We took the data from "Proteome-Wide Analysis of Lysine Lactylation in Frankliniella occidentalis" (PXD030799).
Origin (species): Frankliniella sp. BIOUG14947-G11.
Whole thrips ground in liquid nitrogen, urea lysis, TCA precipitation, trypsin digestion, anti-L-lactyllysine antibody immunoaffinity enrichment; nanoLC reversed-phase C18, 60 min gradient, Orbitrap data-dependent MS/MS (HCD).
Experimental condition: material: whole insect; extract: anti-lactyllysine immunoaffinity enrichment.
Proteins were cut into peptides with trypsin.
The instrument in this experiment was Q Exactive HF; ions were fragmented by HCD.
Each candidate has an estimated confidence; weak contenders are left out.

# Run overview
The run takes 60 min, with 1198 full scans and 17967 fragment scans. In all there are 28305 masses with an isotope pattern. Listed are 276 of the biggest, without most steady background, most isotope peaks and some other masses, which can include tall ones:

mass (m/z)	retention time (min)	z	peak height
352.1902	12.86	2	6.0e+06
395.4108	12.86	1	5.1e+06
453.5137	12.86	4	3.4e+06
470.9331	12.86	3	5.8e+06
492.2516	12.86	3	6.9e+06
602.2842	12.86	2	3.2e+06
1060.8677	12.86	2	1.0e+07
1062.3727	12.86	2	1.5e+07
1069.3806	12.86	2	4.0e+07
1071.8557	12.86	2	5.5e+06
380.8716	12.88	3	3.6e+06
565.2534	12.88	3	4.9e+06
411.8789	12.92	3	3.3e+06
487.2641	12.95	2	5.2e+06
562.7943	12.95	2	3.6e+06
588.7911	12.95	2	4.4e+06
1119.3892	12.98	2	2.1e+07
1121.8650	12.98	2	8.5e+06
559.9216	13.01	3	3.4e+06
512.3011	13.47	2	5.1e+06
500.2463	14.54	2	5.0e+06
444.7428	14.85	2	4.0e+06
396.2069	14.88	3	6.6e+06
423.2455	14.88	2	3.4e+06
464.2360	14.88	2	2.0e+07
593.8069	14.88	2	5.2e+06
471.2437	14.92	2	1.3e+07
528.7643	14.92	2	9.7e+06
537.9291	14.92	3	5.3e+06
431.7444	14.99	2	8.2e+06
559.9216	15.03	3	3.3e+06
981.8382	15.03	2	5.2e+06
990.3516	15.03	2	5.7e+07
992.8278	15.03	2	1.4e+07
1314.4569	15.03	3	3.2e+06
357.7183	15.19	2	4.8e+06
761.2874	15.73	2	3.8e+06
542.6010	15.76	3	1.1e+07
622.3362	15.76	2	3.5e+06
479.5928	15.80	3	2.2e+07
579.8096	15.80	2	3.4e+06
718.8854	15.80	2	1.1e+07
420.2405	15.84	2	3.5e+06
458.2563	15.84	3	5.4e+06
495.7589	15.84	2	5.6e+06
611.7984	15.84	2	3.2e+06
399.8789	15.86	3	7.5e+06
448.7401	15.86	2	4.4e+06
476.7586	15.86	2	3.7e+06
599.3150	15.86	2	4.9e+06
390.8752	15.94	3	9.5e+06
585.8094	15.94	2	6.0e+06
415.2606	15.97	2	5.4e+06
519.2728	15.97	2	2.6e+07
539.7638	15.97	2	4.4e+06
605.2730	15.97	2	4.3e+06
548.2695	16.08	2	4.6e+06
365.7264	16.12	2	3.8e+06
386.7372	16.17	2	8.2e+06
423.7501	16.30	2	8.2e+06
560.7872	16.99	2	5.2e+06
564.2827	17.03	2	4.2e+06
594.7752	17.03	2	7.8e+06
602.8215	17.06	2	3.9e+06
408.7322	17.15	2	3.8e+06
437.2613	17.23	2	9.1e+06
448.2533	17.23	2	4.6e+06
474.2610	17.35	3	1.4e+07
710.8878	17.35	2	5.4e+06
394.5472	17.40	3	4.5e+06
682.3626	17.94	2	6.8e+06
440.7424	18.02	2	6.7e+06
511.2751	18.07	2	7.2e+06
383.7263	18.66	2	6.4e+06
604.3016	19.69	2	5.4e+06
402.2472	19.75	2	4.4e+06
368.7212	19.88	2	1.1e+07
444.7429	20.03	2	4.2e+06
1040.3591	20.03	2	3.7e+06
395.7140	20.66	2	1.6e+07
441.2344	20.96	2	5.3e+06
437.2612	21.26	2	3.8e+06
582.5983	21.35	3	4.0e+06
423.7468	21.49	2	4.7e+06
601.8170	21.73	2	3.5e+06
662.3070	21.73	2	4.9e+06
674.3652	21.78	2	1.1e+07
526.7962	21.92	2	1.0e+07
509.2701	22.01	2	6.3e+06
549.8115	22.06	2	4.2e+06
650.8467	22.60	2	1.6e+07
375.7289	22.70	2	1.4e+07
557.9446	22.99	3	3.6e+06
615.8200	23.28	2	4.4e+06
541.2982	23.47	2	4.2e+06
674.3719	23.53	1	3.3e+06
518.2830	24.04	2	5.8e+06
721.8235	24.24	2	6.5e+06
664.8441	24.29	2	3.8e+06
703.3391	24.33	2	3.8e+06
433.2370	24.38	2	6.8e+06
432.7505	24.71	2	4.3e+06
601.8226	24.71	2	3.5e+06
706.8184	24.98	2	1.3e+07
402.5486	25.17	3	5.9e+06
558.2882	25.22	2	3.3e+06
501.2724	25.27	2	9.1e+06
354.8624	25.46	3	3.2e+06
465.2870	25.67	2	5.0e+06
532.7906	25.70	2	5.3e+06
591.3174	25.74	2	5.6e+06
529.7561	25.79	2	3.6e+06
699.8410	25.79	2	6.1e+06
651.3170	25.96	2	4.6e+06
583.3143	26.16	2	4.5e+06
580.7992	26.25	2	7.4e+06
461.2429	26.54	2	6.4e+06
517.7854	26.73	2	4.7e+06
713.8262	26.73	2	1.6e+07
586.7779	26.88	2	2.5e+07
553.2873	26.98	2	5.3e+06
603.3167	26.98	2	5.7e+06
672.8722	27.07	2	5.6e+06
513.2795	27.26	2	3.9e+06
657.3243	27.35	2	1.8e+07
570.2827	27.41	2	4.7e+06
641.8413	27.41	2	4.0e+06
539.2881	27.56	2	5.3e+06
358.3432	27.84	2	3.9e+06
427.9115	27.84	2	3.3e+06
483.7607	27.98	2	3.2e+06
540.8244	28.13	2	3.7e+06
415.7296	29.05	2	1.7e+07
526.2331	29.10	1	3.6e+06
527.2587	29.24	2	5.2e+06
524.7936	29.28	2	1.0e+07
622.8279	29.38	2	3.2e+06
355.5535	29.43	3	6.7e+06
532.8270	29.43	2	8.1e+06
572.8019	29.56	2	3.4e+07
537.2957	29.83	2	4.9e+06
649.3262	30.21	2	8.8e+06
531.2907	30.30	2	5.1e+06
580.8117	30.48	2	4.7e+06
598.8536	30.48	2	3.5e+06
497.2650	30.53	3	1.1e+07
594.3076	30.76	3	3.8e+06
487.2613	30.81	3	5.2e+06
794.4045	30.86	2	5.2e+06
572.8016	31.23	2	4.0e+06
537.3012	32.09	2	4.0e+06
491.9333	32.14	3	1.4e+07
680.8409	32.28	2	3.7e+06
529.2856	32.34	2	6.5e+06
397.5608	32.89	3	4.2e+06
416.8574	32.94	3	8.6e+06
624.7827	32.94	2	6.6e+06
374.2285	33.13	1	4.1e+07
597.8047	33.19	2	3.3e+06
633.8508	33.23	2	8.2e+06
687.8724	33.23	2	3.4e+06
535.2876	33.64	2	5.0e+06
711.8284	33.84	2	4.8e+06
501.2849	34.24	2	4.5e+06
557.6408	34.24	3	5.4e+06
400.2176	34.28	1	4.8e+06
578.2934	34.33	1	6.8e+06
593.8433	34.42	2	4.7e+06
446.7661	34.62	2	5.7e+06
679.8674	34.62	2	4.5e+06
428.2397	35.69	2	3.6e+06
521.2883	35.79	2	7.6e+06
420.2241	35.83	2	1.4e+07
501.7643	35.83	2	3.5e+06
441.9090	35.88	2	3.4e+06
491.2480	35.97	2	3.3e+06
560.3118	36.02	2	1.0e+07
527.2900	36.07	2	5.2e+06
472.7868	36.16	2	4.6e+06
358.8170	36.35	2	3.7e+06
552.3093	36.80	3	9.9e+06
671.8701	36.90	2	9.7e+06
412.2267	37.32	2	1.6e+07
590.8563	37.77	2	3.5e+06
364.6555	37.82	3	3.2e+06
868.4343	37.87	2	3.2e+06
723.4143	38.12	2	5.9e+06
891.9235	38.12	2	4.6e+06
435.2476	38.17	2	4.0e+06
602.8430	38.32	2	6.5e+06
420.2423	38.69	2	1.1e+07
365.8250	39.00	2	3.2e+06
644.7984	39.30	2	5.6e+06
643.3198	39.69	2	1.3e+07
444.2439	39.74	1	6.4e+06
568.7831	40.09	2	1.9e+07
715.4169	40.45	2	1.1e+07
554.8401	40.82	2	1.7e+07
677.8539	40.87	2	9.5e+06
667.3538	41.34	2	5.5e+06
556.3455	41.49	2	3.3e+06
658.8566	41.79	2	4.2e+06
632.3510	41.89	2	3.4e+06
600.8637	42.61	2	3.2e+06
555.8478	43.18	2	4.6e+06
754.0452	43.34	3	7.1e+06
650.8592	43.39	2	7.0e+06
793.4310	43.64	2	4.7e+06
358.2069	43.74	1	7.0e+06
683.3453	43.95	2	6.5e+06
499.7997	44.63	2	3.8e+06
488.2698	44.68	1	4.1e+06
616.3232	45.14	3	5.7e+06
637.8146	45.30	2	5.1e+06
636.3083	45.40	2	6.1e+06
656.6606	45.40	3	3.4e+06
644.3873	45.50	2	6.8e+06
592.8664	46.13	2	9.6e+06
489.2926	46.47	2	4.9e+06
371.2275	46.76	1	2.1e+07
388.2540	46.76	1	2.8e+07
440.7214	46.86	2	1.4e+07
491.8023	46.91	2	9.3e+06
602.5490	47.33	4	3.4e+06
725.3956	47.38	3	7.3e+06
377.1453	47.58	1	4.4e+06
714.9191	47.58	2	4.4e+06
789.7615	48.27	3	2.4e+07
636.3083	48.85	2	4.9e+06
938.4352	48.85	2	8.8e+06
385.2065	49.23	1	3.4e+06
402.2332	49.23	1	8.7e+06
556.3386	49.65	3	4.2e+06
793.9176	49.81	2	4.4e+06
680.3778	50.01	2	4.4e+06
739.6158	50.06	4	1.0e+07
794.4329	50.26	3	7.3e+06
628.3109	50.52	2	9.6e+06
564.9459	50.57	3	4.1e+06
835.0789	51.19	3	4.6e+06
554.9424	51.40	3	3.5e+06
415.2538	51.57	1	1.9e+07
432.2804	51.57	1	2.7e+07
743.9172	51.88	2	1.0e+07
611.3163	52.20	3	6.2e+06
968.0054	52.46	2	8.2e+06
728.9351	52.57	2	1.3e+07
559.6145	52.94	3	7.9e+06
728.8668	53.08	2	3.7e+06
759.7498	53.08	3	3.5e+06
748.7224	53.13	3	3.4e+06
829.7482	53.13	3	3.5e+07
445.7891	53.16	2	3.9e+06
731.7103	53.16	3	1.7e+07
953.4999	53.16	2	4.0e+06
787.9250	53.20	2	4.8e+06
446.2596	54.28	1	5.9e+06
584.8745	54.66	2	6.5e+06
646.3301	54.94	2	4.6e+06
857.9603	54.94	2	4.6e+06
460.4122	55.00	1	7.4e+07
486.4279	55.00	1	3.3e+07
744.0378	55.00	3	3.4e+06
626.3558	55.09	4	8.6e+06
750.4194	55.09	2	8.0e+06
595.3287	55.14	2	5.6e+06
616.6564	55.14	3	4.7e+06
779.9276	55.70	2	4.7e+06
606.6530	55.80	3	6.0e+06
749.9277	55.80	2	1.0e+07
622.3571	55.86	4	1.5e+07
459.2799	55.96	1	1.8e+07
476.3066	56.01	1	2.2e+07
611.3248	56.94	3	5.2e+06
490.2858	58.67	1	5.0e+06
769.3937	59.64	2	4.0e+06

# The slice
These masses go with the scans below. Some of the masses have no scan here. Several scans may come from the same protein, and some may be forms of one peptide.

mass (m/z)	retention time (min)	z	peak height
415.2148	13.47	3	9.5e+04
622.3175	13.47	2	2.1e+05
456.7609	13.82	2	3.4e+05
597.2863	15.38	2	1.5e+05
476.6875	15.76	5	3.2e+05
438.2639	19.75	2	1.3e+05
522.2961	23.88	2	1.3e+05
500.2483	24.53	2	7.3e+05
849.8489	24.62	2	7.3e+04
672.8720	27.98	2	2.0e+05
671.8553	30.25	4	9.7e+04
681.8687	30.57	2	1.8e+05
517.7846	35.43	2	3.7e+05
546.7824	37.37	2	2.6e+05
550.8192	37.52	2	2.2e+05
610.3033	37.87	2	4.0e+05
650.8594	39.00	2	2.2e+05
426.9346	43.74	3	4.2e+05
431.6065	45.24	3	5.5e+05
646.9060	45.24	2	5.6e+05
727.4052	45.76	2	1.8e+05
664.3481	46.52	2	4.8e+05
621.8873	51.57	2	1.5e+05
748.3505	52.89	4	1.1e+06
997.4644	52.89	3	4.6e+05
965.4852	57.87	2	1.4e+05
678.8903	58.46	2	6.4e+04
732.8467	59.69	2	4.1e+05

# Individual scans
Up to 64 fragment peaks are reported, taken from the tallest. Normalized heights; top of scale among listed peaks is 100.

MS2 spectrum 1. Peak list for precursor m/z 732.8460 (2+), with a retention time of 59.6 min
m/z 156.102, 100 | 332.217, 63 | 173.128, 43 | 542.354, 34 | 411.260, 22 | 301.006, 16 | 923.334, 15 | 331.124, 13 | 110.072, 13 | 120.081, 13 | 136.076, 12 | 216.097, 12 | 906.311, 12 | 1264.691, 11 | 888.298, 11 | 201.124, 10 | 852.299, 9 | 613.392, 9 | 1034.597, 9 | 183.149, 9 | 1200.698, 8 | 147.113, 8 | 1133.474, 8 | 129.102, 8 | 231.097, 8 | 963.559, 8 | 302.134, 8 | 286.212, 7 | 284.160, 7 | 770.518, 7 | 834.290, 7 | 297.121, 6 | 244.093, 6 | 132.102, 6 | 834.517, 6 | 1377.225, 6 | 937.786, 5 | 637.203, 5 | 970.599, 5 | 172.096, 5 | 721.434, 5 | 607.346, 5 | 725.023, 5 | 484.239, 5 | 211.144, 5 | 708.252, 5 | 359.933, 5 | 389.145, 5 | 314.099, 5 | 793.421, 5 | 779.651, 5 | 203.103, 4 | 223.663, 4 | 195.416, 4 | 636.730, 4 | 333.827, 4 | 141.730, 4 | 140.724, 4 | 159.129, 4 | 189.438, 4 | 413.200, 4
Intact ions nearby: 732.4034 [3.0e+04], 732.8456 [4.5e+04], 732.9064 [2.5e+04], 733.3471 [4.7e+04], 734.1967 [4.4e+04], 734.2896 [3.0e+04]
Peaks accounted for: 132.102 (y1) | 332.217 (y2) | 542.354 (y4) | 613.392 (y5) | 216.097 (b2) | 331.124 (b3) | 852.299 (b7) | 923.334 (b8) | 1133.474 (b10) | 314.099 (b3-NH3) | 834.290 (b7-H2O) | 906.311 (b8-NH3) | 411.260 (PIK(lac) internal) | 136.076 (Y immonium)
Peptide: SQDYDNEAPIK(lac)L
Conf.: 0.90
Not ruled out: nothing close
From: Cytochrome P450 4g15 (LOC113216048, A0A6J1TL31, Frankliniella occidentalis)

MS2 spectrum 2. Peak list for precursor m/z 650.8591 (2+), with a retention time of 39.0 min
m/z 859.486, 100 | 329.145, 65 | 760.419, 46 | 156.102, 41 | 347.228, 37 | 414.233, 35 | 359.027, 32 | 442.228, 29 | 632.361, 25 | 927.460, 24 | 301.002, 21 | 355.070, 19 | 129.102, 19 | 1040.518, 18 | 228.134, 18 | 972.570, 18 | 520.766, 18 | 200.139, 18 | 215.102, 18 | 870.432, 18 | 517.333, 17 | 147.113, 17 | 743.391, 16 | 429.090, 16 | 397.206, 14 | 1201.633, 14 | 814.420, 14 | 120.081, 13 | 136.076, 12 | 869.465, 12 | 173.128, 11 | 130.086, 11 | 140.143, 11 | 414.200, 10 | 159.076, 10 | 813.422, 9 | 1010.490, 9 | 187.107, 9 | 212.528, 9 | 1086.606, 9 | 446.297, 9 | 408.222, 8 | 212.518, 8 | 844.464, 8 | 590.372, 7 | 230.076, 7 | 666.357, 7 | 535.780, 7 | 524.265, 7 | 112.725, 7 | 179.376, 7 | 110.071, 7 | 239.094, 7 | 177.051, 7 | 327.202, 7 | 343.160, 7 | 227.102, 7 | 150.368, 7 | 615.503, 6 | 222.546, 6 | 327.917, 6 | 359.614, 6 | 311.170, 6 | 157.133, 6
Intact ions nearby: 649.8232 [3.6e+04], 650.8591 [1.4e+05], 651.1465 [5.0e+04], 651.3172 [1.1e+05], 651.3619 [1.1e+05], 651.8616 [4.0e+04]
Peaks accounted for: 147.113 (y1) | 347.228 (y2) | 446.297 (y3) | 517.333 (y4) | 632.361 (y5) | 760.419 (y6) | 859.486 (y7) | 972.570 (y8) | 1086.606 (y9) | 1201.633 (y10) | 215.102 (b2) | 329.145 (b3) | 442.228 (b4) | 129.102 (y1-H2O) | 130.086 (y1-NH3) | 743.391 (y6-NH3) | 524.265 (b5-NH3) | 187.107 (a2) | 414.233 (a4) | 200.139 (NI-CO internal) | 228.134 (NI internal) | 230.076 (DN internal) | 327.202 (NIV internal) | 343.160 (DNI internal) | 414.200 (VQDA internal)
Peptide: VDNIVQDAVK(lac)K
Conf.: 0.90
Not ruled out: nothing close
From: Succinate-semialdehyde dehydrogenase, mitochondrial (LOC113208292, A0A6J1SJ92, Frankliniella occidentalis)

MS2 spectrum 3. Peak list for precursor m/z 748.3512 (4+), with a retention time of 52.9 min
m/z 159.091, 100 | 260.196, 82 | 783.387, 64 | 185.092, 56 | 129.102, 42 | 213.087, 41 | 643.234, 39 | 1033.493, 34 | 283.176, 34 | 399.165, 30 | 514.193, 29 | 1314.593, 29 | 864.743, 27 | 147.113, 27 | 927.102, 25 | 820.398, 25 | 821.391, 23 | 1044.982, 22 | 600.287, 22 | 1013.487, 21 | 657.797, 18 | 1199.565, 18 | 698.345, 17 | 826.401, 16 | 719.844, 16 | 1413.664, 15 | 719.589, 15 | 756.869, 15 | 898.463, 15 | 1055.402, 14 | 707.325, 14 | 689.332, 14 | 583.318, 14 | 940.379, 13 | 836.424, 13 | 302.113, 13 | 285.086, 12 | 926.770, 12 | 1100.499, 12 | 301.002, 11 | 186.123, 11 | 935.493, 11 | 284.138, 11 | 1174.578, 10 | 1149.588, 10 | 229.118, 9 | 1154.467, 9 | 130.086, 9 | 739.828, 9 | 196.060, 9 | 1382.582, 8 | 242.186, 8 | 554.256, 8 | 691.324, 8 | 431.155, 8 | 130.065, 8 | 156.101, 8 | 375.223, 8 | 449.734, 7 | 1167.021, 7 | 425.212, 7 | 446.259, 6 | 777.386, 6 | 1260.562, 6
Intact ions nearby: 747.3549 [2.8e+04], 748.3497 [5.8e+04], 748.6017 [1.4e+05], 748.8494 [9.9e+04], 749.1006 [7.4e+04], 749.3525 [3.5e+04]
Peaks accounted for: 147.113 (y1) | 260.196 (y2) | 375.223 (y3) | 446.259 (y4) | 583.318 (y5) | 698.345 (y6) | 898.463 (y7) | 449.734 (y7++) | 1013.487 (y8) | 1199.565 (y9) | 600.287 (y9++) | 1314.593 (y10) | 657.797 (y10++) | 1413.664 (y11) | 756.869 (y12++) | 821.391 (y13++) | 1033.493 (y17++) | 689.332 (y17+++) | 1174.578 (y20++) | 783.387 (y20+++) | 826.401 (y21+++) | 864.743 (y22+++) | 926.770 (y23+++) | 719.589 (y24++++) | 213.087 (b2) | 399.165 (b3) | 514.193 (b4) | 643.234 (b5) | 739.828 (b13++) | 129.102 (y1-H2O) | 130.086 (y1-NH3) | 242.186 (y2-H2O) | 185.092 (a2) | 186.123 (GK internal) | 229.118 (VE internal) | 283.176 (PGK internal) | 284.138 (PW internal) | 302.113 (WD internal) | 425.212 (PNNV internal) | 431.155 (WDE internal) | 554.256 (PNNVE internal) | 159.091 (W immonium) | 719.844 (y24++++ isotope) | 927.102 (y23+++ isotope)
Peptide: DPWDEPGKPNNVEVVDWDK(lac)DHADLK
Conf.: 0.90
Not ruled out: nothing close
From: Twitchin isoform X2 (LOC113201767, A0A9C6X3R7, Frankliniella occidentalis)

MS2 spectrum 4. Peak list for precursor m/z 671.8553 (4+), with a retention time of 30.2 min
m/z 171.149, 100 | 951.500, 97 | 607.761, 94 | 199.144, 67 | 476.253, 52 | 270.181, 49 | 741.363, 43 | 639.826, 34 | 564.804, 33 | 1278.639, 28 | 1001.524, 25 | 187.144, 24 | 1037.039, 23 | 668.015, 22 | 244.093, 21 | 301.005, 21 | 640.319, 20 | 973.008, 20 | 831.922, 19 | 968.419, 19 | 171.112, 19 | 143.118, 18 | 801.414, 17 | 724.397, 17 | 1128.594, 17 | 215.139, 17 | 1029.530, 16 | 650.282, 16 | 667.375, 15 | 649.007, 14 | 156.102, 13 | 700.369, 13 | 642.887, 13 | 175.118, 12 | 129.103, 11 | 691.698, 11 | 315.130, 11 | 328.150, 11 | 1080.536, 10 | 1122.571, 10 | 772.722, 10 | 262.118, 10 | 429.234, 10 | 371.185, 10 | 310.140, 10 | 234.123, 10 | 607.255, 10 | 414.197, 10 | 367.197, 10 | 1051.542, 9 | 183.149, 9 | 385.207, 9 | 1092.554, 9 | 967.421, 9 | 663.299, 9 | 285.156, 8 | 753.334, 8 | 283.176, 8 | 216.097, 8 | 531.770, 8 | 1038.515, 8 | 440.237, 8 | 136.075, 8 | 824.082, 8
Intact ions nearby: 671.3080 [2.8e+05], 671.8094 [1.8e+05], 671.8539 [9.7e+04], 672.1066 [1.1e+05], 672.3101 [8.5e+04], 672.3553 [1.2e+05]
Peaks accounted for: 175.118 (y1) | 440.237 (y3) | 640.319 (y5) | 741.363 (y6) | 371.185 (y6++) | 951.500 (y8) | 476.253 (y8++) | 1080.536 (y9) | 1278.639 (y11) | 639.826 (y11++) | 831.922 (y14++) | 973.008 (y17++) | 649.007 (y17+++) | 1001.524 (y18++) | 668.015 (y18+++) | 1037.039 (y19++) | 691.698 (y19+++) | 772.722 (y21+++) | 199.144 (b2) | 270.181 (b3) | 531.770 (y9-H2O++) | 1092.554 (y20-H2O++) | 171.149 (a2) | 143.118 (VA-CO internal) | 171.112 (VA internal) | 187.144 (IT-CO internal) | 215.139 (IT internal) | 216.097 (NE-CO internal) | 244.093 (NE internal) | 283.176 (PGK internal) | 285.156 (AVN internal) | 310.140 (PTE-H2O internal) | 315.130 (NEA internal) | 328.150 (PTE internal) | 367.197 (PSK(lac)-H2O internal) | 385.207 (PSK(lac) internal) | 414.197 (AVNE internal) | 667.375 (PGKPSK(lac) internal)
Peptide: VVAVNEAGPGKPSK(lac)PTEPITAEHQR
Conf.: 0.80
Not ruled out: something else (confidence 0.20)
From: a variant or close relative of Twitchin isoform X2 (LOC113201767, A0A9C6X3R7, Frankliniella occidentalis), if the peptide is right

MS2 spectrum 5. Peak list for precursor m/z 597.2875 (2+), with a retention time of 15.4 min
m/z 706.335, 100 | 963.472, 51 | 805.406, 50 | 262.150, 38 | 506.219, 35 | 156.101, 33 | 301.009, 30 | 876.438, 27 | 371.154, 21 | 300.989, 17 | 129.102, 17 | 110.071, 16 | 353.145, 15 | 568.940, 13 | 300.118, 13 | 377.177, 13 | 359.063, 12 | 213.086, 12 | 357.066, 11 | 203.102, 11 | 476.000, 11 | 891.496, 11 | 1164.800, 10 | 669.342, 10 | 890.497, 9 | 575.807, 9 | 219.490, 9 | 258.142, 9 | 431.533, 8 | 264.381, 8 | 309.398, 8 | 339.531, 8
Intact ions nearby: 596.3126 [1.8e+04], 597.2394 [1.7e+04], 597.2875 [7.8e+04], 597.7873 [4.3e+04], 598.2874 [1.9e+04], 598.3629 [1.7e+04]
Peaks accounted for: 262.150 (y2) | 377.177 (y3) | 506.219 (y4) | 706.335 (y5) | 805.406 (y6) | 876.438 (y7) | 963.472 (y8) | 213.086 (b2-H2O) | 300.118 (b3-H2O) | 371.154 (b4-H2O) | 203.102 (a2) | 258.142 (SAV internal)
Peptide: ETSAVK(lac)EDSR
Conf.: 0.90
Not ruled out: nothing close
From: Twitchin isoform X2 (LOC113201767, A0A9C6X3R7, Frankliniella occidentalis)

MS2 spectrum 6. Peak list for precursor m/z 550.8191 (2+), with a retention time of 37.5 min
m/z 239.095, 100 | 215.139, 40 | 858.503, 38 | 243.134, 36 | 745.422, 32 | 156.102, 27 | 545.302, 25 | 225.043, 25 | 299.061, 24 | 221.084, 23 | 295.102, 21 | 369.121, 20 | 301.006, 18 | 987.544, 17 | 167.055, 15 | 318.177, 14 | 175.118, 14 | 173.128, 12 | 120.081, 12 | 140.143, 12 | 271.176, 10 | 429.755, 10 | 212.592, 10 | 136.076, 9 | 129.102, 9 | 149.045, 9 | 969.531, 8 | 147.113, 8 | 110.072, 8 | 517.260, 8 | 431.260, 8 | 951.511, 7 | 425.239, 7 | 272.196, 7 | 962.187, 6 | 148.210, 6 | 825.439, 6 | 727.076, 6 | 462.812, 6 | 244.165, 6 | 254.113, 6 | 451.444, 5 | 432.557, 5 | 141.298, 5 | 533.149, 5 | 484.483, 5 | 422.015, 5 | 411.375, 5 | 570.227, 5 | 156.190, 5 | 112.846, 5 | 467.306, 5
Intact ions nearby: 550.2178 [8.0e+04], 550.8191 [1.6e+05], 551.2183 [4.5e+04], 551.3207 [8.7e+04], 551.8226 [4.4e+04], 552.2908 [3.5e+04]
Peaks accounted for: 147.113 (y1) | 318.177 (y4) | 431.260 (y5) | 545.302 (y6) | 745.422 (y7) | 858.503 (y8) | 429.755 (y8++) | 987.544 (y9) | 243.134 (b2) | 129.102 (y1-H2O) | 969.531 (y9-H2O) | 215.139 (a2)
Peptide: IEIK(lac)NLGGGK
Conf.: 0.90
Not ruled out: nothing close
From: Twitchin isoform X2 (LOC113201767, A0A9C6X3R7, Frankliniella occidentalis)

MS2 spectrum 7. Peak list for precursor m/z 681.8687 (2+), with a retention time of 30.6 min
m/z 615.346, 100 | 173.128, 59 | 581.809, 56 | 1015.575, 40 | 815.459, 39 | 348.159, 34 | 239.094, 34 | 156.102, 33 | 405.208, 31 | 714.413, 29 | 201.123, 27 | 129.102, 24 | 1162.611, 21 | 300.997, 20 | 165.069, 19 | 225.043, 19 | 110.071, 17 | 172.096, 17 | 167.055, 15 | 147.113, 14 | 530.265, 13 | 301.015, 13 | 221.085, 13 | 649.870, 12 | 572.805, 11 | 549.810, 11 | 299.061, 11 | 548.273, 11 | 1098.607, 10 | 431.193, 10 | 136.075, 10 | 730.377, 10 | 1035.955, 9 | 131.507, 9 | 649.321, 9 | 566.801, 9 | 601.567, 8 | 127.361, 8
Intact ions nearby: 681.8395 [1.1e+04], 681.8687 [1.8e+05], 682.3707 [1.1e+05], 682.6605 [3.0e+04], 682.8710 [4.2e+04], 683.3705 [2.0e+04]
Peaks accounted for: 147.113 (y1) | 405.208 (y4) | 615.346 (y6) | 714.413 (y7) | 815.459 (y8) | 1015.575 (y9) | 1162.611 (y10) | 581.809 (y10++) | 201.123 (b2) | 348.159 (b3) | 548.273 (b4) | 649.321 (b5) | 129.102 (y1-H2O) | 1098.607 (y10-CH4SO) | 549.810 (y10-CH4SO++) | 572.805 (y10-H2O++) | 530.265 (b4-H2O) | 730.377 (b6-H2O) | 173.128 (a2) | 649.870 (parent-CH4SO++)
Peptide: TVM(ox)K(lac)TVPIGSNK
Conf.: 0.90
Not ruled out: nothing close
From: Twitchin isoform X2 (LOC113201767, A0A9C6X3R7, Frankliniella occidentalis)

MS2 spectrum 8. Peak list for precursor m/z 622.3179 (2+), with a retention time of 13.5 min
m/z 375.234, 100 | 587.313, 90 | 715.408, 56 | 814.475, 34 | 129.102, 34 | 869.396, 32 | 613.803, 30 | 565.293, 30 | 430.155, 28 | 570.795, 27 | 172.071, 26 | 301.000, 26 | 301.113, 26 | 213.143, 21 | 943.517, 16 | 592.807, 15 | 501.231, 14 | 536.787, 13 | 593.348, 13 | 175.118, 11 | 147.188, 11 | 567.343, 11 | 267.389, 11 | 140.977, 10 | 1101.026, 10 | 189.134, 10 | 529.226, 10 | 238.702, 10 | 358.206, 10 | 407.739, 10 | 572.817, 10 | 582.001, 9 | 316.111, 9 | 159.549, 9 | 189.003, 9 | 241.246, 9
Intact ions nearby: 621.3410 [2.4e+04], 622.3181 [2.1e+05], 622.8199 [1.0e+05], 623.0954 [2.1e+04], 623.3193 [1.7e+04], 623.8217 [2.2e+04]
Peaks accounted for: 175.118 (y1) | 375.234 (y2) | 587.313 (y4) | 715.408 (y5) | 358.206 (y5++) | 814.475 (y6) | 407.739 (y6++) | 943.517 (y7) | 536.787 (y8++) | 565.293 (y9++) | 172.071 (b2) | 301.113 (b3) | 430.155 (b4) | 529.226 (b5) | 869.396 (b8) | 501.231 (a5) | 613.803 (parent-NH3++) | 316.111 (GEE internal)
Peptide: NGEEVKPDK(lac)R
Conf.: 0.90
Not ruled out: nothing close
From: Twitchin isoform X2 (LOC113201767, A0A9C6X3R7, Frankliniella occidentalis)

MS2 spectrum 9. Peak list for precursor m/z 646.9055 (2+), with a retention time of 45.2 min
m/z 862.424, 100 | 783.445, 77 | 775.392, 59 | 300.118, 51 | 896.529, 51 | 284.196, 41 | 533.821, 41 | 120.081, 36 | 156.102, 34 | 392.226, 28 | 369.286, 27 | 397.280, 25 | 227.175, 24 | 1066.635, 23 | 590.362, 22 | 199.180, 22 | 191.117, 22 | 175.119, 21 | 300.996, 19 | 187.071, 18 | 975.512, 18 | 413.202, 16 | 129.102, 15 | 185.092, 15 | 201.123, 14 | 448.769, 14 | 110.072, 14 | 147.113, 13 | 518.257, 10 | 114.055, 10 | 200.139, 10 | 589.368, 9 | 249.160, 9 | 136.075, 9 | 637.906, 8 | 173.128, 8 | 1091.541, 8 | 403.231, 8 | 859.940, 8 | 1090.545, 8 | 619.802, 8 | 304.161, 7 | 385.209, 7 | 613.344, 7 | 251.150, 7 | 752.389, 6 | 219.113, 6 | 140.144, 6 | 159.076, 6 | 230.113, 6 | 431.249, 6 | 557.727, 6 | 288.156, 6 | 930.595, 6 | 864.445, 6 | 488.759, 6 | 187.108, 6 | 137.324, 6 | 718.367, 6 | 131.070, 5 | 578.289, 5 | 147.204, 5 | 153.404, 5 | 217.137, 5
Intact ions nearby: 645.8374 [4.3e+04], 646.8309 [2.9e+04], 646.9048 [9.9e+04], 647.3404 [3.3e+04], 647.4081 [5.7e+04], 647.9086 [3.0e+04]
Peaks accounted for: 175.119 (y1) | 589.368 (y4) | 783.445 (y6) | 392.226 (y6++) | 896.529 (y7) | 448.769 (y7++) | 1066.635 (y9) | 533.821 (y9++) | 590.362 (y10++) | 227.175 (b2) | 284.196 (b3) | 397.280 (b4) | 199.180 (a2) | 369.286 (a4) | 637.906 (parent-H2O++) | 110.072 (H immonium)
Peptide: LLGIIHGLTK(lac)R
Conf.: 0.85
Not ruled out: something else (confidence 0.15)
From: Cytochrome P450 4g15 (LOC113216048, A0A6J1TL31, Frankliniella occidentalis)

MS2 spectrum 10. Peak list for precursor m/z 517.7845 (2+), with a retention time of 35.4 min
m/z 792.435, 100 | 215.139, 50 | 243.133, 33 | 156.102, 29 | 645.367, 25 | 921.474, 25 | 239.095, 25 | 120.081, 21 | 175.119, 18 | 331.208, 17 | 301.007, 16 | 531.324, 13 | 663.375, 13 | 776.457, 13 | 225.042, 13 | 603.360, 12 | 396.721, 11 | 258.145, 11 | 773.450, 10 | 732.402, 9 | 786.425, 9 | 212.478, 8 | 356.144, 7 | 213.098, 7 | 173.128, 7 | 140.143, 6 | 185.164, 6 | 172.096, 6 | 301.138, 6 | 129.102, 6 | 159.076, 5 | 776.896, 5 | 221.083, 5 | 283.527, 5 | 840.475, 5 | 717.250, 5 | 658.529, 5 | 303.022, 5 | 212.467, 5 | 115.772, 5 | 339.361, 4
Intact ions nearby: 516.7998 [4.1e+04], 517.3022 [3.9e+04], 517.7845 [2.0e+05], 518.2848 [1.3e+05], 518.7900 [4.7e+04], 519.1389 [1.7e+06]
Peaks accounted for: 175.119 (y1) | 331.208 (y3) | 531.324 (y4) | 645.367 (y5) | 792.435 (y6) | 396.721 (y6++) | 921.474 (y7) | 243.133 (b2) | 215.139 (a2) | 258.145 (K(lac)G internal) | 120.081 (F immonium)
Peptide: LEFNK(lac)GVR
Conf.: 0.90
Not ruled out: nothing close
From: Cytochrome P450 4g15 (LOC113216048, A0A6J1TL31, Frankliniella occidentalis)

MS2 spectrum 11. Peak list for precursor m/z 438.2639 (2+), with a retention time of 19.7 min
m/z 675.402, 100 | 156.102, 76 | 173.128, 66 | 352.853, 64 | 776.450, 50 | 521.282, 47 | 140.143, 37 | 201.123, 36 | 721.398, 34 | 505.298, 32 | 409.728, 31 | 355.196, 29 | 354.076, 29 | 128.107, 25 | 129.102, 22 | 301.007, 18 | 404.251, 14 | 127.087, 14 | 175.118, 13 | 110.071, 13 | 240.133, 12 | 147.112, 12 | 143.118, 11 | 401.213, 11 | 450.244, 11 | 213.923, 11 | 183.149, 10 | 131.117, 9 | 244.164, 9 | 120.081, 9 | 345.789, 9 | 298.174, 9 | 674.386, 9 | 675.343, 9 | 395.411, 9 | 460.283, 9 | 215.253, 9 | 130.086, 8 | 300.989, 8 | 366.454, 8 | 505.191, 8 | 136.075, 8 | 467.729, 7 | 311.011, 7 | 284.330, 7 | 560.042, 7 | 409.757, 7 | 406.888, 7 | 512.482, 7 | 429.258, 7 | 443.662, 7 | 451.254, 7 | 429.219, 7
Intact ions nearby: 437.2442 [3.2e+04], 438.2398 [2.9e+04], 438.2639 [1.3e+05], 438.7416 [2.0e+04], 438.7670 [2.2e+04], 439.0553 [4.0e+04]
Peaks accounted for: 147.112 (y1) | 404.251 (y3) | 505.298 (y4) | 675.402 (y6) | 776.450 (y7) | 201.123 (b2) | 129.102 (y1-H2O) | 130.086 (y1-NH3) | 240.133 (b3-H2O) | 173.128 (a2) | 429.258 (parent-H2O++)
Peptide: VTGLTK(lac)GK
Conf.: 0.75
Not ruled out: something else (confidence 0.25)
From: Twitchin isoform X2 (LOC113201767, A0A9C6X3R7, Frankliniella occidentalis), if the peptide is right

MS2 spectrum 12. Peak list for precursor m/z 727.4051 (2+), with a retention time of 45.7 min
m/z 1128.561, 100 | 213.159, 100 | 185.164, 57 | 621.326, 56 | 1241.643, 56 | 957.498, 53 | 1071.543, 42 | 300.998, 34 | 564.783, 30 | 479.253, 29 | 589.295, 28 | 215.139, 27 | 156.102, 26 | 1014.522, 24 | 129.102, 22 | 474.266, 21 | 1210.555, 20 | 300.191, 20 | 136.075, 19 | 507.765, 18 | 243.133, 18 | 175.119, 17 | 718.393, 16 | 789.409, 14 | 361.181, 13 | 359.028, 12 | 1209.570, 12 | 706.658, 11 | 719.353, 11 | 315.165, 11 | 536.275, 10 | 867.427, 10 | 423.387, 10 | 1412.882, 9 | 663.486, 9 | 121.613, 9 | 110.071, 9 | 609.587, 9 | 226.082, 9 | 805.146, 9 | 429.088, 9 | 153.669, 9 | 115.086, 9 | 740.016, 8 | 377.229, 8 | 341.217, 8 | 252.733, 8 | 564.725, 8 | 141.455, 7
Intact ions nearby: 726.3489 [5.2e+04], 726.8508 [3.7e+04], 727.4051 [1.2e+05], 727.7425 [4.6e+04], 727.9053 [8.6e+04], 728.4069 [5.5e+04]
Peaks accounted for: 175.119 (y1) | 361.181 (y3) | 474.266 (y4) | 589.295 (y5) | 789.409 (y6) | 957.498 (y8) | 479.253 (y8++) | 1014.522 (y9) | 507.765 (y9++) | 1071.543 (y10) | 536.275 (y10++) | 1128.561 (y11) | 564.783 (y11++) | 1241.643 (y12) | 621.326 (y12++) | 213.159 (b2) | 185.164 (a2) | 718.393 (parent-H2O++) | 341.217 (LLGG internal)
Peptide: VLLGGGPAK(lac)DLGER
Conf.: 0.85
Not ruled out: something else (confidence 0.15)
From: Succinate-semialdehyde dehydrogenase, mitochondrial (LOC113208292, A0A6J1SJ92, Frankliniella occidentalis)

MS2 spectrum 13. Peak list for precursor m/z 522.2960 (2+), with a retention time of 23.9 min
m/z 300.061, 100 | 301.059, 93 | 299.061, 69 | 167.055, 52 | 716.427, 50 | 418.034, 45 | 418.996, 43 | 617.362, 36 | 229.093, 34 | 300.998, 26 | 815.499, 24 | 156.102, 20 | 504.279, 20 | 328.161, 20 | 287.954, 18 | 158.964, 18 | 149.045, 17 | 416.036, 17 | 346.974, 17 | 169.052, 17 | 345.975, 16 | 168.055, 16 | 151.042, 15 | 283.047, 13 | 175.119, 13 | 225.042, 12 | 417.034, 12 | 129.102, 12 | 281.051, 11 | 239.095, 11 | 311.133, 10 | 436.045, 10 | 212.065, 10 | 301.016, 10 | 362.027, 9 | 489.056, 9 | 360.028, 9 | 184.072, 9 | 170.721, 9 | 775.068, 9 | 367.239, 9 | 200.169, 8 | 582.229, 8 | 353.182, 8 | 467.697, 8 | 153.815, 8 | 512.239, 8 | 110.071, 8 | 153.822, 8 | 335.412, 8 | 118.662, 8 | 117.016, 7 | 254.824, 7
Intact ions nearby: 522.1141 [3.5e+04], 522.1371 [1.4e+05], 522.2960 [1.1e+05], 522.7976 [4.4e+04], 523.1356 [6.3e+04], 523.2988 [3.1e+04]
Peaks accounted for: 175.119 (y1) | 504.279 (y3) | 617.362 (y4) | 716.427 (y5) | 815.499 (y6) | 229.093 (b2) | 328.161 (b3) | 212.065 (b2-NH3) | 311.133 (b3-NH3)
Peptide: NNVVIK(lac)ER
Conf.: 0.90
Not ruled out: nothing close
From: Twitchin isoform X2 (LOC113201767, A0A9C6X3R7, Frankliniella occidentalis)

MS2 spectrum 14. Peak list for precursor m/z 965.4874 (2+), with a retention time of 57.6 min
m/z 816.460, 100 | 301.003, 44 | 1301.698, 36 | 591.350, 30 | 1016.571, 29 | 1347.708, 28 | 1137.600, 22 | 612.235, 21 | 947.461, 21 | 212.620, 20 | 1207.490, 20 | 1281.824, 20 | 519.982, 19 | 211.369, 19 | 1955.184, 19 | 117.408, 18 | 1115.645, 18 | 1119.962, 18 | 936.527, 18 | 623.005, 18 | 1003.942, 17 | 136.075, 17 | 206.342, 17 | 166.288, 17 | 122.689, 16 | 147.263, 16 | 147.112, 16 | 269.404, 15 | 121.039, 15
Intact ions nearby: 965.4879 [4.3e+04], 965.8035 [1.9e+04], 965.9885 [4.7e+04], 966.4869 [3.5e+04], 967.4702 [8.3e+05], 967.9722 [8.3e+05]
Peaks accounted for: 147.112 (y1) | 591.350 (y5) | 816.460 (y8) | 1016.571 (y9) | 1115.645 (y10) | 1301.698 (y12) | 612.235 (b6-NH3)
Peptide: GGWDNVGEVK(lac)PGAPTVFK
Conf.: 0.40
Not ruled out: something else (confidence 0.60)
From: Twitchin isoform X2 (LOC113201767, A0A9C6X3R7, Frankliniella occidentalis), if the peptide is right

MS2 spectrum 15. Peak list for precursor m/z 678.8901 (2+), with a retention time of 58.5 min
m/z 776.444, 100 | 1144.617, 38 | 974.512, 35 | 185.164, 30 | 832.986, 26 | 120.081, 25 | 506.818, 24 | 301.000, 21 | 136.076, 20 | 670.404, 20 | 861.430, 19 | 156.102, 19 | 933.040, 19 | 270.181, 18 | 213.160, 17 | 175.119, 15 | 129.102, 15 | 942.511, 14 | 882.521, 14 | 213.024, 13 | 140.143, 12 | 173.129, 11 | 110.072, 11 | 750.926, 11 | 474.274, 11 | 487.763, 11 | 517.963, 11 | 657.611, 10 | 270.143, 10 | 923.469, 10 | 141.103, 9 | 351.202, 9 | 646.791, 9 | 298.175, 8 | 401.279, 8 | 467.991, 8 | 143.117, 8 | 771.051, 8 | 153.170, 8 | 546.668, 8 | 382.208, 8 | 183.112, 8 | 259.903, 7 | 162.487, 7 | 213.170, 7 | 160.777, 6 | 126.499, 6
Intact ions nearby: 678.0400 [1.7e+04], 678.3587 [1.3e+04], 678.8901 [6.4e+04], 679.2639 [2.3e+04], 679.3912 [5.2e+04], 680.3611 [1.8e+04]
Peaks accounted for: 175.119 (y1) | 861.430 (y6) | 974.512 (y7) | 487.763 (y7++) | 1144.617 (y9) | 213.160 (b2) | 270.181 (b3) | 185.164 (a2)
Peptide: VLGILK(lac)EELDR
Conf.: 0.45
Not ruled out: VLGILSDGDNILK (confidence 0.40); something else (confidence 0.15)
The fragments do not clearly separate these candidates.
From: (S)-2-hydroxy-acid oxidase (LOC127749496, A0A9C6U073, Frankliniella occidentalis), if the peptide is right

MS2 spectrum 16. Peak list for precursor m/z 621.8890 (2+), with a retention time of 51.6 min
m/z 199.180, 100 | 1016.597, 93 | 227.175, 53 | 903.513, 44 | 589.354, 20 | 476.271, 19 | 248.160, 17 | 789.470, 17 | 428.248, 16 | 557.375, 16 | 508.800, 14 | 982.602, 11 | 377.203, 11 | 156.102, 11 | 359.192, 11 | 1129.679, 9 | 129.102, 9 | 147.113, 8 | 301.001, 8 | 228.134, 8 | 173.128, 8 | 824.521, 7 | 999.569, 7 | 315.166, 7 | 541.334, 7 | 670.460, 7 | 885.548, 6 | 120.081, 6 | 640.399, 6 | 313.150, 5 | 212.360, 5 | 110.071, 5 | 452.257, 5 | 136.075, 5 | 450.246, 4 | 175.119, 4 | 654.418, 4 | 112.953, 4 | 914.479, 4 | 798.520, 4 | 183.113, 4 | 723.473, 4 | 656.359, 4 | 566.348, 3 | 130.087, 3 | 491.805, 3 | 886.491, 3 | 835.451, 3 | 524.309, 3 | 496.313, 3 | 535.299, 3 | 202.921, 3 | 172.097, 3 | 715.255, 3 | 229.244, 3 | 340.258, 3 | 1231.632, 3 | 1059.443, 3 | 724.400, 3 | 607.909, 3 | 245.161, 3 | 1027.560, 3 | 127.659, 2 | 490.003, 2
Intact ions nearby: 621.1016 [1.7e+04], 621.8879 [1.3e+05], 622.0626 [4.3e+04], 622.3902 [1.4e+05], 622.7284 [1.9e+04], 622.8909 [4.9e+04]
Peaks accounted for: 147.113 (y1) | 248.160 (y2) | 377.203 (y3) | 476.271 (y4) | 589.354 (y5) | 789.470 (y6) | 903.513 (y7) | 452.257 (y7++) | 1016.597 (y8) | 508.800 (y8++) | 1129.679 (y9) | 227.175 (b2) | 340.258 (b3) | 654.418 (b5) | 129.102 (y1-H2O) | 130.087 (y1-NH3) | 359.192 (y3-H2O) | 886.491 (y7-NH3) | 999.569 (y8-NH3) | 199.180 (a2) | 228.134 (LN internal) | 315.166 (NK(lac) internal) | 428.248 (LNK(lac) internal) | 541.334 (ILNK(lac) internal)
Peptide: LILNK(lac)IVETK
Conf.: 0.90
Not ruled out: nothing close
From: V-type proton ATPase subunit D (LOC113208040, A0A6J1SQ54, Frankliniella occidentalis)

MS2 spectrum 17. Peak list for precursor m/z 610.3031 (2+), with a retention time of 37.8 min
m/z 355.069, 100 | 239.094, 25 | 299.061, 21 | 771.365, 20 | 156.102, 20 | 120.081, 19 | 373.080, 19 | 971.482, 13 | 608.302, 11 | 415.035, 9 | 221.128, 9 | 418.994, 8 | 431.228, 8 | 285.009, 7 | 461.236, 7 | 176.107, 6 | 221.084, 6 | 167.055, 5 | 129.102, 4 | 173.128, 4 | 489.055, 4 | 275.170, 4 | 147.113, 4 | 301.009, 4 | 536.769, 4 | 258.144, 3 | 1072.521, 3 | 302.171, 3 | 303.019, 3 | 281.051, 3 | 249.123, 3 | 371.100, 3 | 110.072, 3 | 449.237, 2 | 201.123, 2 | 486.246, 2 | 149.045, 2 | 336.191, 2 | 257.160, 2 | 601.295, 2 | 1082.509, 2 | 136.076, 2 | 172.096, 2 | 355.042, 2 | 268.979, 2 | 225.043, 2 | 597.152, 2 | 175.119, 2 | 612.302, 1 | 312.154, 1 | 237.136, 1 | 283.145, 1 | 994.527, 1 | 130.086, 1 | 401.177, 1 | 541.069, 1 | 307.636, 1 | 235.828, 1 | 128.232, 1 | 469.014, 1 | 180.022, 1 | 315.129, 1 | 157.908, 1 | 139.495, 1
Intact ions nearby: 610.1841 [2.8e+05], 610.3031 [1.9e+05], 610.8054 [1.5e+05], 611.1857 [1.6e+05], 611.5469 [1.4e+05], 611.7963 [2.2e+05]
Peaks accounted for: 147.113 (y1) | 275.170 (y2) | 461.236 (y4) | 608.302 (y5) | 771.365 (y6) | 971.482 (y7) | 486.246 (y7++) | 1072.521 (y8) | 536.769 (y8++) | 249.123 (b2) | 449.237 (b3) | 612.302 (b4) | 129.102 (y1-H2O) | 130.086 (y1-NH3) | 257.160 (y2-H2O) | 258.144 (y2-NH3) | 431.228 (b3-H2O) | 221.128 (a2) | 601.295 (parent-H2O++) | 315.129 (GEQ internal) | 120.081 (F immonium) | 136.076 (Y immonium)
Peptide: FTK(lac)YFGEQK
Conf.: 0.90
Not ruled out: nothing close
From: Cytochrome P450 4g15 (LOC113216048, A0A6J1TL31, Frankliniella occidentalis)

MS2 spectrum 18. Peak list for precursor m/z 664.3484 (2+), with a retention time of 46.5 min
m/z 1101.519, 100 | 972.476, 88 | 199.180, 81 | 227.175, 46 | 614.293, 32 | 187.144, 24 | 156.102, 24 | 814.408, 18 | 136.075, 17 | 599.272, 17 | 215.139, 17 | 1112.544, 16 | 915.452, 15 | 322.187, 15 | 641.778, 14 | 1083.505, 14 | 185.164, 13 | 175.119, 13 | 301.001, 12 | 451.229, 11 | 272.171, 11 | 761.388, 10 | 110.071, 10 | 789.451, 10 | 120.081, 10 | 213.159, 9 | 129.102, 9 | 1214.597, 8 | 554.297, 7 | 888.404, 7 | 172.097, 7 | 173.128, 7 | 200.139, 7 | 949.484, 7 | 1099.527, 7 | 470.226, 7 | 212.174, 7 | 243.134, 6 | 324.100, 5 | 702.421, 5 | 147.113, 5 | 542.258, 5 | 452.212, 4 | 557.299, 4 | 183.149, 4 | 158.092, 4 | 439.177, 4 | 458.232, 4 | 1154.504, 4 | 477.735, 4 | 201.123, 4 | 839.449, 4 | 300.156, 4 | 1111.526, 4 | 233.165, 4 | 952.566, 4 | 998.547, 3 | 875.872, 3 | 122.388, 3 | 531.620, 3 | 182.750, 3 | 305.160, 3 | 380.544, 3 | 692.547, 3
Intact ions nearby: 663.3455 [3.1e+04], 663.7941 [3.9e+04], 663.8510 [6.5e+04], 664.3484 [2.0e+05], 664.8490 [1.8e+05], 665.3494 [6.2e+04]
Peaks accounted for: 175.119 (y1) | 322.187 (y2) | 451.229 (y3) | 614.293 (y4) | 814.408 (y5) | 915.452 (y6) | 458.232 (y6++) | 972.476 (y7) | 1101.519 (y8) | 1214.597 (y9) | 227.175 (b2) | 158.092 (y1-NH3) | 305.160 (y2-NH3) | 477.735 (y7-H2O++) | 1083.505 (y8-H2O) | 542.258 (y8-H2O++) | 199.180 (a2) | 215.139 (LE-CO internal) | 243.134 (LE internal) | 300.156 (LEG internal) | 120.081 (F immonium) | 136.075 (Y immonium)
Peptide: LLEGTK(lac)YEFR
Conf.: 0.90
Not ruled out: nothing close
From: a variant or close relative of Twitchin isoform X2 (LOC113201767, A0A9C6X3R7, Frankliniella occidentalis)

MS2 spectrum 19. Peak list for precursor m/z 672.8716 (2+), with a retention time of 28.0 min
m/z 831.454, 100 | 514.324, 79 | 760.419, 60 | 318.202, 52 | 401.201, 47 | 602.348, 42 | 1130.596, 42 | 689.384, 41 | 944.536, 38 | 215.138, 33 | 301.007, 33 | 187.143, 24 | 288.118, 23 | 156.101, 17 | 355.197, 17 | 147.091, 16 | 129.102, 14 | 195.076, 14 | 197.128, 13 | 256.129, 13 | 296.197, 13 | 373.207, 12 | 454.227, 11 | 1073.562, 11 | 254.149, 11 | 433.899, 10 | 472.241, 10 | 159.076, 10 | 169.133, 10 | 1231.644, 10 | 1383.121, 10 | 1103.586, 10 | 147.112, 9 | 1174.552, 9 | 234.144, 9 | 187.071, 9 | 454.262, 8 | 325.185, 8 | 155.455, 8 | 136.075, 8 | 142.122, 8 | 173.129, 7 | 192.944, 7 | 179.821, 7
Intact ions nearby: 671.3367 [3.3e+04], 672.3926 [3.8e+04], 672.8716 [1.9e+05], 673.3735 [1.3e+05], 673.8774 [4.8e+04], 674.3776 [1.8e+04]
Peaks accounted for: 147.112 (y1) | 234.144 (y2) | 602.348 (y5) | 689.384 (y6) | 760.419 (y7) | 831.454 (y8) | 944.536 (y9) | 1130.596 (y11) | 1231.644 (y12) | 215.138 (b2) | 401.201 (b4) | 129.102 (y1-H2O) | 197.128 (b2-H2O) | 254.149 (b3-H2O) | 187.143 (a2) | 373.207 (a4) | 159.076 (TG internal) | 187.071 (GE internal) | 256.129 (ASP internal) | 288.118 (TGE internal)
Peptide: ITGEIAASPAK(lac)SK
Conf.: 0.90
Not ruled out: nothing close
From: Succinate-semialdehyde dehydrogenase, mitochondrial (LOC113208292, A0A6J1SJ92, Frankliniella occidentalis)

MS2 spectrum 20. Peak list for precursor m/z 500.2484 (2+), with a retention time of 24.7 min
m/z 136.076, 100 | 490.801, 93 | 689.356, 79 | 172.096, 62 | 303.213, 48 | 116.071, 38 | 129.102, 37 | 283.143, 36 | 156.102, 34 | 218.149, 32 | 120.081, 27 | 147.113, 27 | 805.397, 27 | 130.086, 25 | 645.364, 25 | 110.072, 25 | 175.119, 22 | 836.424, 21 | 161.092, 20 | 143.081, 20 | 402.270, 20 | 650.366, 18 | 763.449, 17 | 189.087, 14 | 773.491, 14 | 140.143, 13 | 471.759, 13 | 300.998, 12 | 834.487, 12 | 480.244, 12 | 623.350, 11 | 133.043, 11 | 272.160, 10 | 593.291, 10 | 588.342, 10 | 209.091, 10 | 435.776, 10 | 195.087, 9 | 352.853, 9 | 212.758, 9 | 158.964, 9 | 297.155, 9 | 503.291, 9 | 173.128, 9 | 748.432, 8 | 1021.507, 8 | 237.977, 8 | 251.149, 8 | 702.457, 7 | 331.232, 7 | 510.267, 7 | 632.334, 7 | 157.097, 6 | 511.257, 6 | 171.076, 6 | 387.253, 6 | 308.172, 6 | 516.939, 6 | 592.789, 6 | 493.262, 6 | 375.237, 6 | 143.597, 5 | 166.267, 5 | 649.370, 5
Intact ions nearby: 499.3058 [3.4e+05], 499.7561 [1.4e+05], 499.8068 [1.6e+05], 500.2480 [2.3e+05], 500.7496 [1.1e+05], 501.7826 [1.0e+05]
Peaks accounted for: 175.119 (y1) | 375.237 (y2) | 503.291 (y3) | 632.334 (y4) | 689.356 (y5) | 836.424 (y6) | 283.143 (a2) | 120.081 (F immonium) | 136.076 (Y immonium)
Peptide: YFGEQK(lac)R
Conf.: 0.75
Not ruled out: something else (confidence 0.25)
From: Cytochrome P450 4g15 (LOC113216048, A0A6J1TL31, Frankliniella occidentalis), if the peptide is right

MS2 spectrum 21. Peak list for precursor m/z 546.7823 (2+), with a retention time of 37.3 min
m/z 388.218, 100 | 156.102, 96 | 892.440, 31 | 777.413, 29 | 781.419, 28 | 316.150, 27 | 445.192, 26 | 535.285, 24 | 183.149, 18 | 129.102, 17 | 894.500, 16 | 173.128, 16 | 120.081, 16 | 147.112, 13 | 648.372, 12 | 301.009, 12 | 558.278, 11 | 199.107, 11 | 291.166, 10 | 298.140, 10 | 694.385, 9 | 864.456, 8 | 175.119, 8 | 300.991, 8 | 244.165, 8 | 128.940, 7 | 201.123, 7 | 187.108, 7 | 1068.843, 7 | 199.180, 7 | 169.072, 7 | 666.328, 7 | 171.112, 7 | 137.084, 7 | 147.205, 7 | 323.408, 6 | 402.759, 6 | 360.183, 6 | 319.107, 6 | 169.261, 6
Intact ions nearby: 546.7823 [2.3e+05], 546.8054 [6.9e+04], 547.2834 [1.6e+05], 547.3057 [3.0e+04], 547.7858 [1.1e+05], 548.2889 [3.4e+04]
Peaks accounted for: 147.112 (y1) | 291.166 (y3) | 388.218 (y4) | 535.285 (y5) | 648.372 (y6) | 777.413 (y7) | 892.440 (y8) | 316.150 (b2) | 445.192 (b3) | 558.278 (b4) | 129.102 (y1-H2O) | 298.140 (b2-H2O) | 173.128 (a1) | 120.081 (F immonium)
Peptide: K(lac)DELFPGSK
Conf.: 0.90
Not ruled out: nothing close
From: Twitchin isoform X2 (LOC113201767, A0A9C6X3R7, Frankliniella occidentalis)

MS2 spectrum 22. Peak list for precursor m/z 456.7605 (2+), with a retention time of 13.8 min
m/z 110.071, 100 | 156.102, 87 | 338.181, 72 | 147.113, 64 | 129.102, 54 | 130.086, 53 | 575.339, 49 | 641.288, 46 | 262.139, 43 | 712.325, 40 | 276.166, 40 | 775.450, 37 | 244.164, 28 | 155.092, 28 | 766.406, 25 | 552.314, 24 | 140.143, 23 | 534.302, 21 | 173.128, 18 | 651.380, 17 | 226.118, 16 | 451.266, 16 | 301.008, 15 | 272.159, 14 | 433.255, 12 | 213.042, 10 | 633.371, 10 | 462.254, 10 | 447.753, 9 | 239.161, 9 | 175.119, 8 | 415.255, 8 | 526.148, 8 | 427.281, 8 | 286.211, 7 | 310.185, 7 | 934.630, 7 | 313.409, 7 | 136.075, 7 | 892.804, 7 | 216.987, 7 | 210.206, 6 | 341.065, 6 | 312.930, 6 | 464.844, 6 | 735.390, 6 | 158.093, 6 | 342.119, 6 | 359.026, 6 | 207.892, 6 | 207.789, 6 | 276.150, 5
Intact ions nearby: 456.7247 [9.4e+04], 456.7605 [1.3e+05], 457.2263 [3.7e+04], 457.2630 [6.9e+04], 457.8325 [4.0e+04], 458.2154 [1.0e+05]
Peaks accounted for: 147.113 (y1) | 262.139 (y2) | 462.254 (y4) | 575.339 (y5) | 775.450 (y6) | 338.181 (b2) | 451.266 (b3) | 552.314 (b4) | 651.380 (b5) | 766.406 (b6) | 129.102 (y1-H2O) | 130.086 (y1-NH3) | 433.255 (b3-H2O) | 534.302 (b4-H2O) | 633.371 (b5-H2O) | 310.185 (a2) | 447.753 (parent-H2O++) | 415.255 (K(lac)LT internal) | 110.071 (H immonium)
Peptide: HK(lac)LTVDK
Conf.: 0.75
Not ruled out: something else (confidence 0.25)
From: Twitchin isoform X2 (LOC113201767, A0A9C6X3R7, Frankliniella occidentalis), if the peptide is right

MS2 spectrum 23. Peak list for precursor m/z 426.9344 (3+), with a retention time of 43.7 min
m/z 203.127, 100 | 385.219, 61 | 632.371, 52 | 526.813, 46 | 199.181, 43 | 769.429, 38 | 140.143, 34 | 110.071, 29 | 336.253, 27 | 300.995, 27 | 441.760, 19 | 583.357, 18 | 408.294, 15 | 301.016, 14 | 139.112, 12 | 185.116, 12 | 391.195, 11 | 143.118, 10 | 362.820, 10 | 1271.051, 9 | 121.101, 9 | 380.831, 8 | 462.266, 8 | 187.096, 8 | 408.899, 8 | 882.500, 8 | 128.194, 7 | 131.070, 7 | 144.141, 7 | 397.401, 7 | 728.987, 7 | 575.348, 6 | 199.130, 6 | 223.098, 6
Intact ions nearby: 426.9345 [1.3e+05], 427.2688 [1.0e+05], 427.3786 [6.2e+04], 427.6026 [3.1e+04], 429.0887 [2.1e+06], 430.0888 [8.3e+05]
Compared with scan 9, this peptide measures about 14.02 Da lighter. Shifted by that mass, divided by the ion's charge: scan 9's y4 to 575.348, y6 to 769.429, y6++ to 385.219, y7++ to 441.760, y9++ to 526.813.
Peaks accounted for: 462.266 (y3) | 575.348 (y4) | 632.371 (y5) | 769.429 (y6) | 385.219 (y6++) | 441.760 (y7++) | 526.813 (y9++) | 583.357 (y10++) | 199.181 (a2) | 110.071 (H immonium)
Peptide: LLGIIHGLTK(cm)R
Conf.: 0.70
Not ruled out: something else (confidence 0.30)
From: Cytochrome P450 4g15 (LOC113216048, A0A6J1TL31, Frankliniella occidentalis), if the peptide is right

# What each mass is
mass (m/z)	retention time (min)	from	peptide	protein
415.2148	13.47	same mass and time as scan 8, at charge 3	NGEEVKPDK(lac)R	Twitchin isoform X2 (A0A9C6X3R7)
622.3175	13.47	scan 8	NGEEVKPDK(lac)R	Twitchin isoform X2 (A0A9C6X3R7)
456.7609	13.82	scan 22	HK(lac)LTVDK (uncertain)	Twitchin isoform X2 (A0A9C6X3R7), if the peptide is right
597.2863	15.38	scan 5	ETSAVK(lac)EDSR	Twitchin isoform X2 (A0A9C6X3R7)
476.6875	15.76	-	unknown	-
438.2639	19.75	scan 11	VTGLTK(lac)GK (uncertain)	Twitchin isoform X2 (A0A9C6X3R7), if the peptide is right
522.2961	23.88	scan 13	NNVVIK(lac)ER	Twitchin isoform X2 (A0A9C6X3R7)
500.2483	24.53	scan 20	YFGEQK(lac)R (uncertain)	Cytochrome P450 4g15 (A0A6J1TL31), if the peptide is right
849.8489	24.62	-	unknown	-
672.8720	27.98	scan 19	ITGEIAASPAK(lac)SK	Succinate-semialdehyde dehydrogenase, mitochondrial (A0A6J1SJ92)
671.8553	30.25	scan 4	VVAVNEAGPGKPSK(lac)PTEPITAEHQR (uncertain)	a variant or close relative of Twitchin isoform X2 (A0A9C6X3R7), if the peptide is right
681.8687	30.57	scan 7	TVM(ox)K(lac)TVPIGSNK	Twitchin isoform X2 (A0A9C6X3R7)
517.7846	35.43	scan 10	LEFNK(lac)GVR	Cytochrome P450 4g15 (A0A6J1TL31)
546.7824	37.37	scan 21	K(lac)DELFPGSK	Twitchin isoform X2 (A0A9C6X3R7)
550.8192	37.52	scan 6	IEIK(lac)NLGGGK	Twitchin isoform X2 (A0A9C6X3R7)
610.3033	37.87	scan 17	FTK(lac)YFGEQK	Cytochrome P450 4g15 (A0A6J1TL31)
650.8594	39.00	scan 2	VDNIVQDAVK(lac)K	Succinate-semialdehyde dehydrogenase, mitochondrial (A0A6J1SJ92)
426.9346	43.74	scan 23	LLGIIHGLTK(cm)R (uncertain)	Cytochrome P450 4g15 (A0A6J1TL31), if the peptide is right
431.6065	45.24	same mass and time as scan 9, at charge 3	LLGIIHGLTK(lac)R	Cytochrome P450 4g15 (A0A6J1TL31)
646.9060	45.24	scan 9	LLGIIHGLTK(lac)R	Cytochrome P450 4g15 (A0A6J1TL31)
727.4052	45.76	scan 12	VLLGGGPAK(lac)DLGER	Succinate-semialdehyde dehydrogenase, mitochondrial (A0A6J1SJ92)
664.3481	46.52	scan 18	LLEGTK(lac)YEFR	a variant or close relative of Twitchin isoform X2 (A0A9C6X3R7)
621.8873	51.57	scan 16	LILNK(lac)IVETK	V-type proton ATPase subunit D (A0A6J1SQ54)
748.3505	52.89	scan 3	DPWDEPGKPNNVEVVDWDK(lac)DHADLK	Twitchin isoform X2 (A0A9C6X3R7)
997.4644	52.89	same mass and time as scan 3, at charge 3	DPWDEPGKPNNVEVVDWDK(lac)DHADLK	Twitchin isoform X2 (A0A9C6X3R7)
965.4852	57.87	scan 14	GGWDNVGEVK(lac)PGAPTVFK (only a guess)	Twitchin isoform X2 (A0A9C6X3R7), if the peptide is right
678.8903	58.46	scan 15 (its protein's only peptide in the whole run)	VLGILK(lac)EELDR (only a guess)	(S)-2-hydroxy-acid oxidase (A0A9C6U073), if the peptide is right (rests on one peptide)
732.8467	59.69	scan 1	SQDYDNEAPIK(lac)L	Cytochrome P450 4g15 (A0A6J1TL31)

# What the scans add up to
- Scans 1, 9, 10 and 17: 4 peptides of Cytochrome P450 4g15 (LOC113216048, A0A6J1TL31, Frankliniella occidentalis). These scans cover residues 72-83, 236-244, 246-256 and 263-270 of its 567 residues. Scans 20 and 23 may belong here too.
- Scans 2, 12 and 19: 3 peptides of Succinate-semialdehyde dehydrogenase, mitochondrial (LOC113208292, A0A6J1SJ92, Frankliniella occidentalis). These scans cover residues 144-156, 360-370 and 374-387 of its 504 residues.
- Scans 3, 5, 6, 7, 8, 13, 18 and 21: 8 peptides of Twitchin isoform X2 (LOC113201767, A0A9C6X3R7, Frankliniella occidentalis) or of its close relatives. Scans 4, 11, 14 and 22 may belong here too.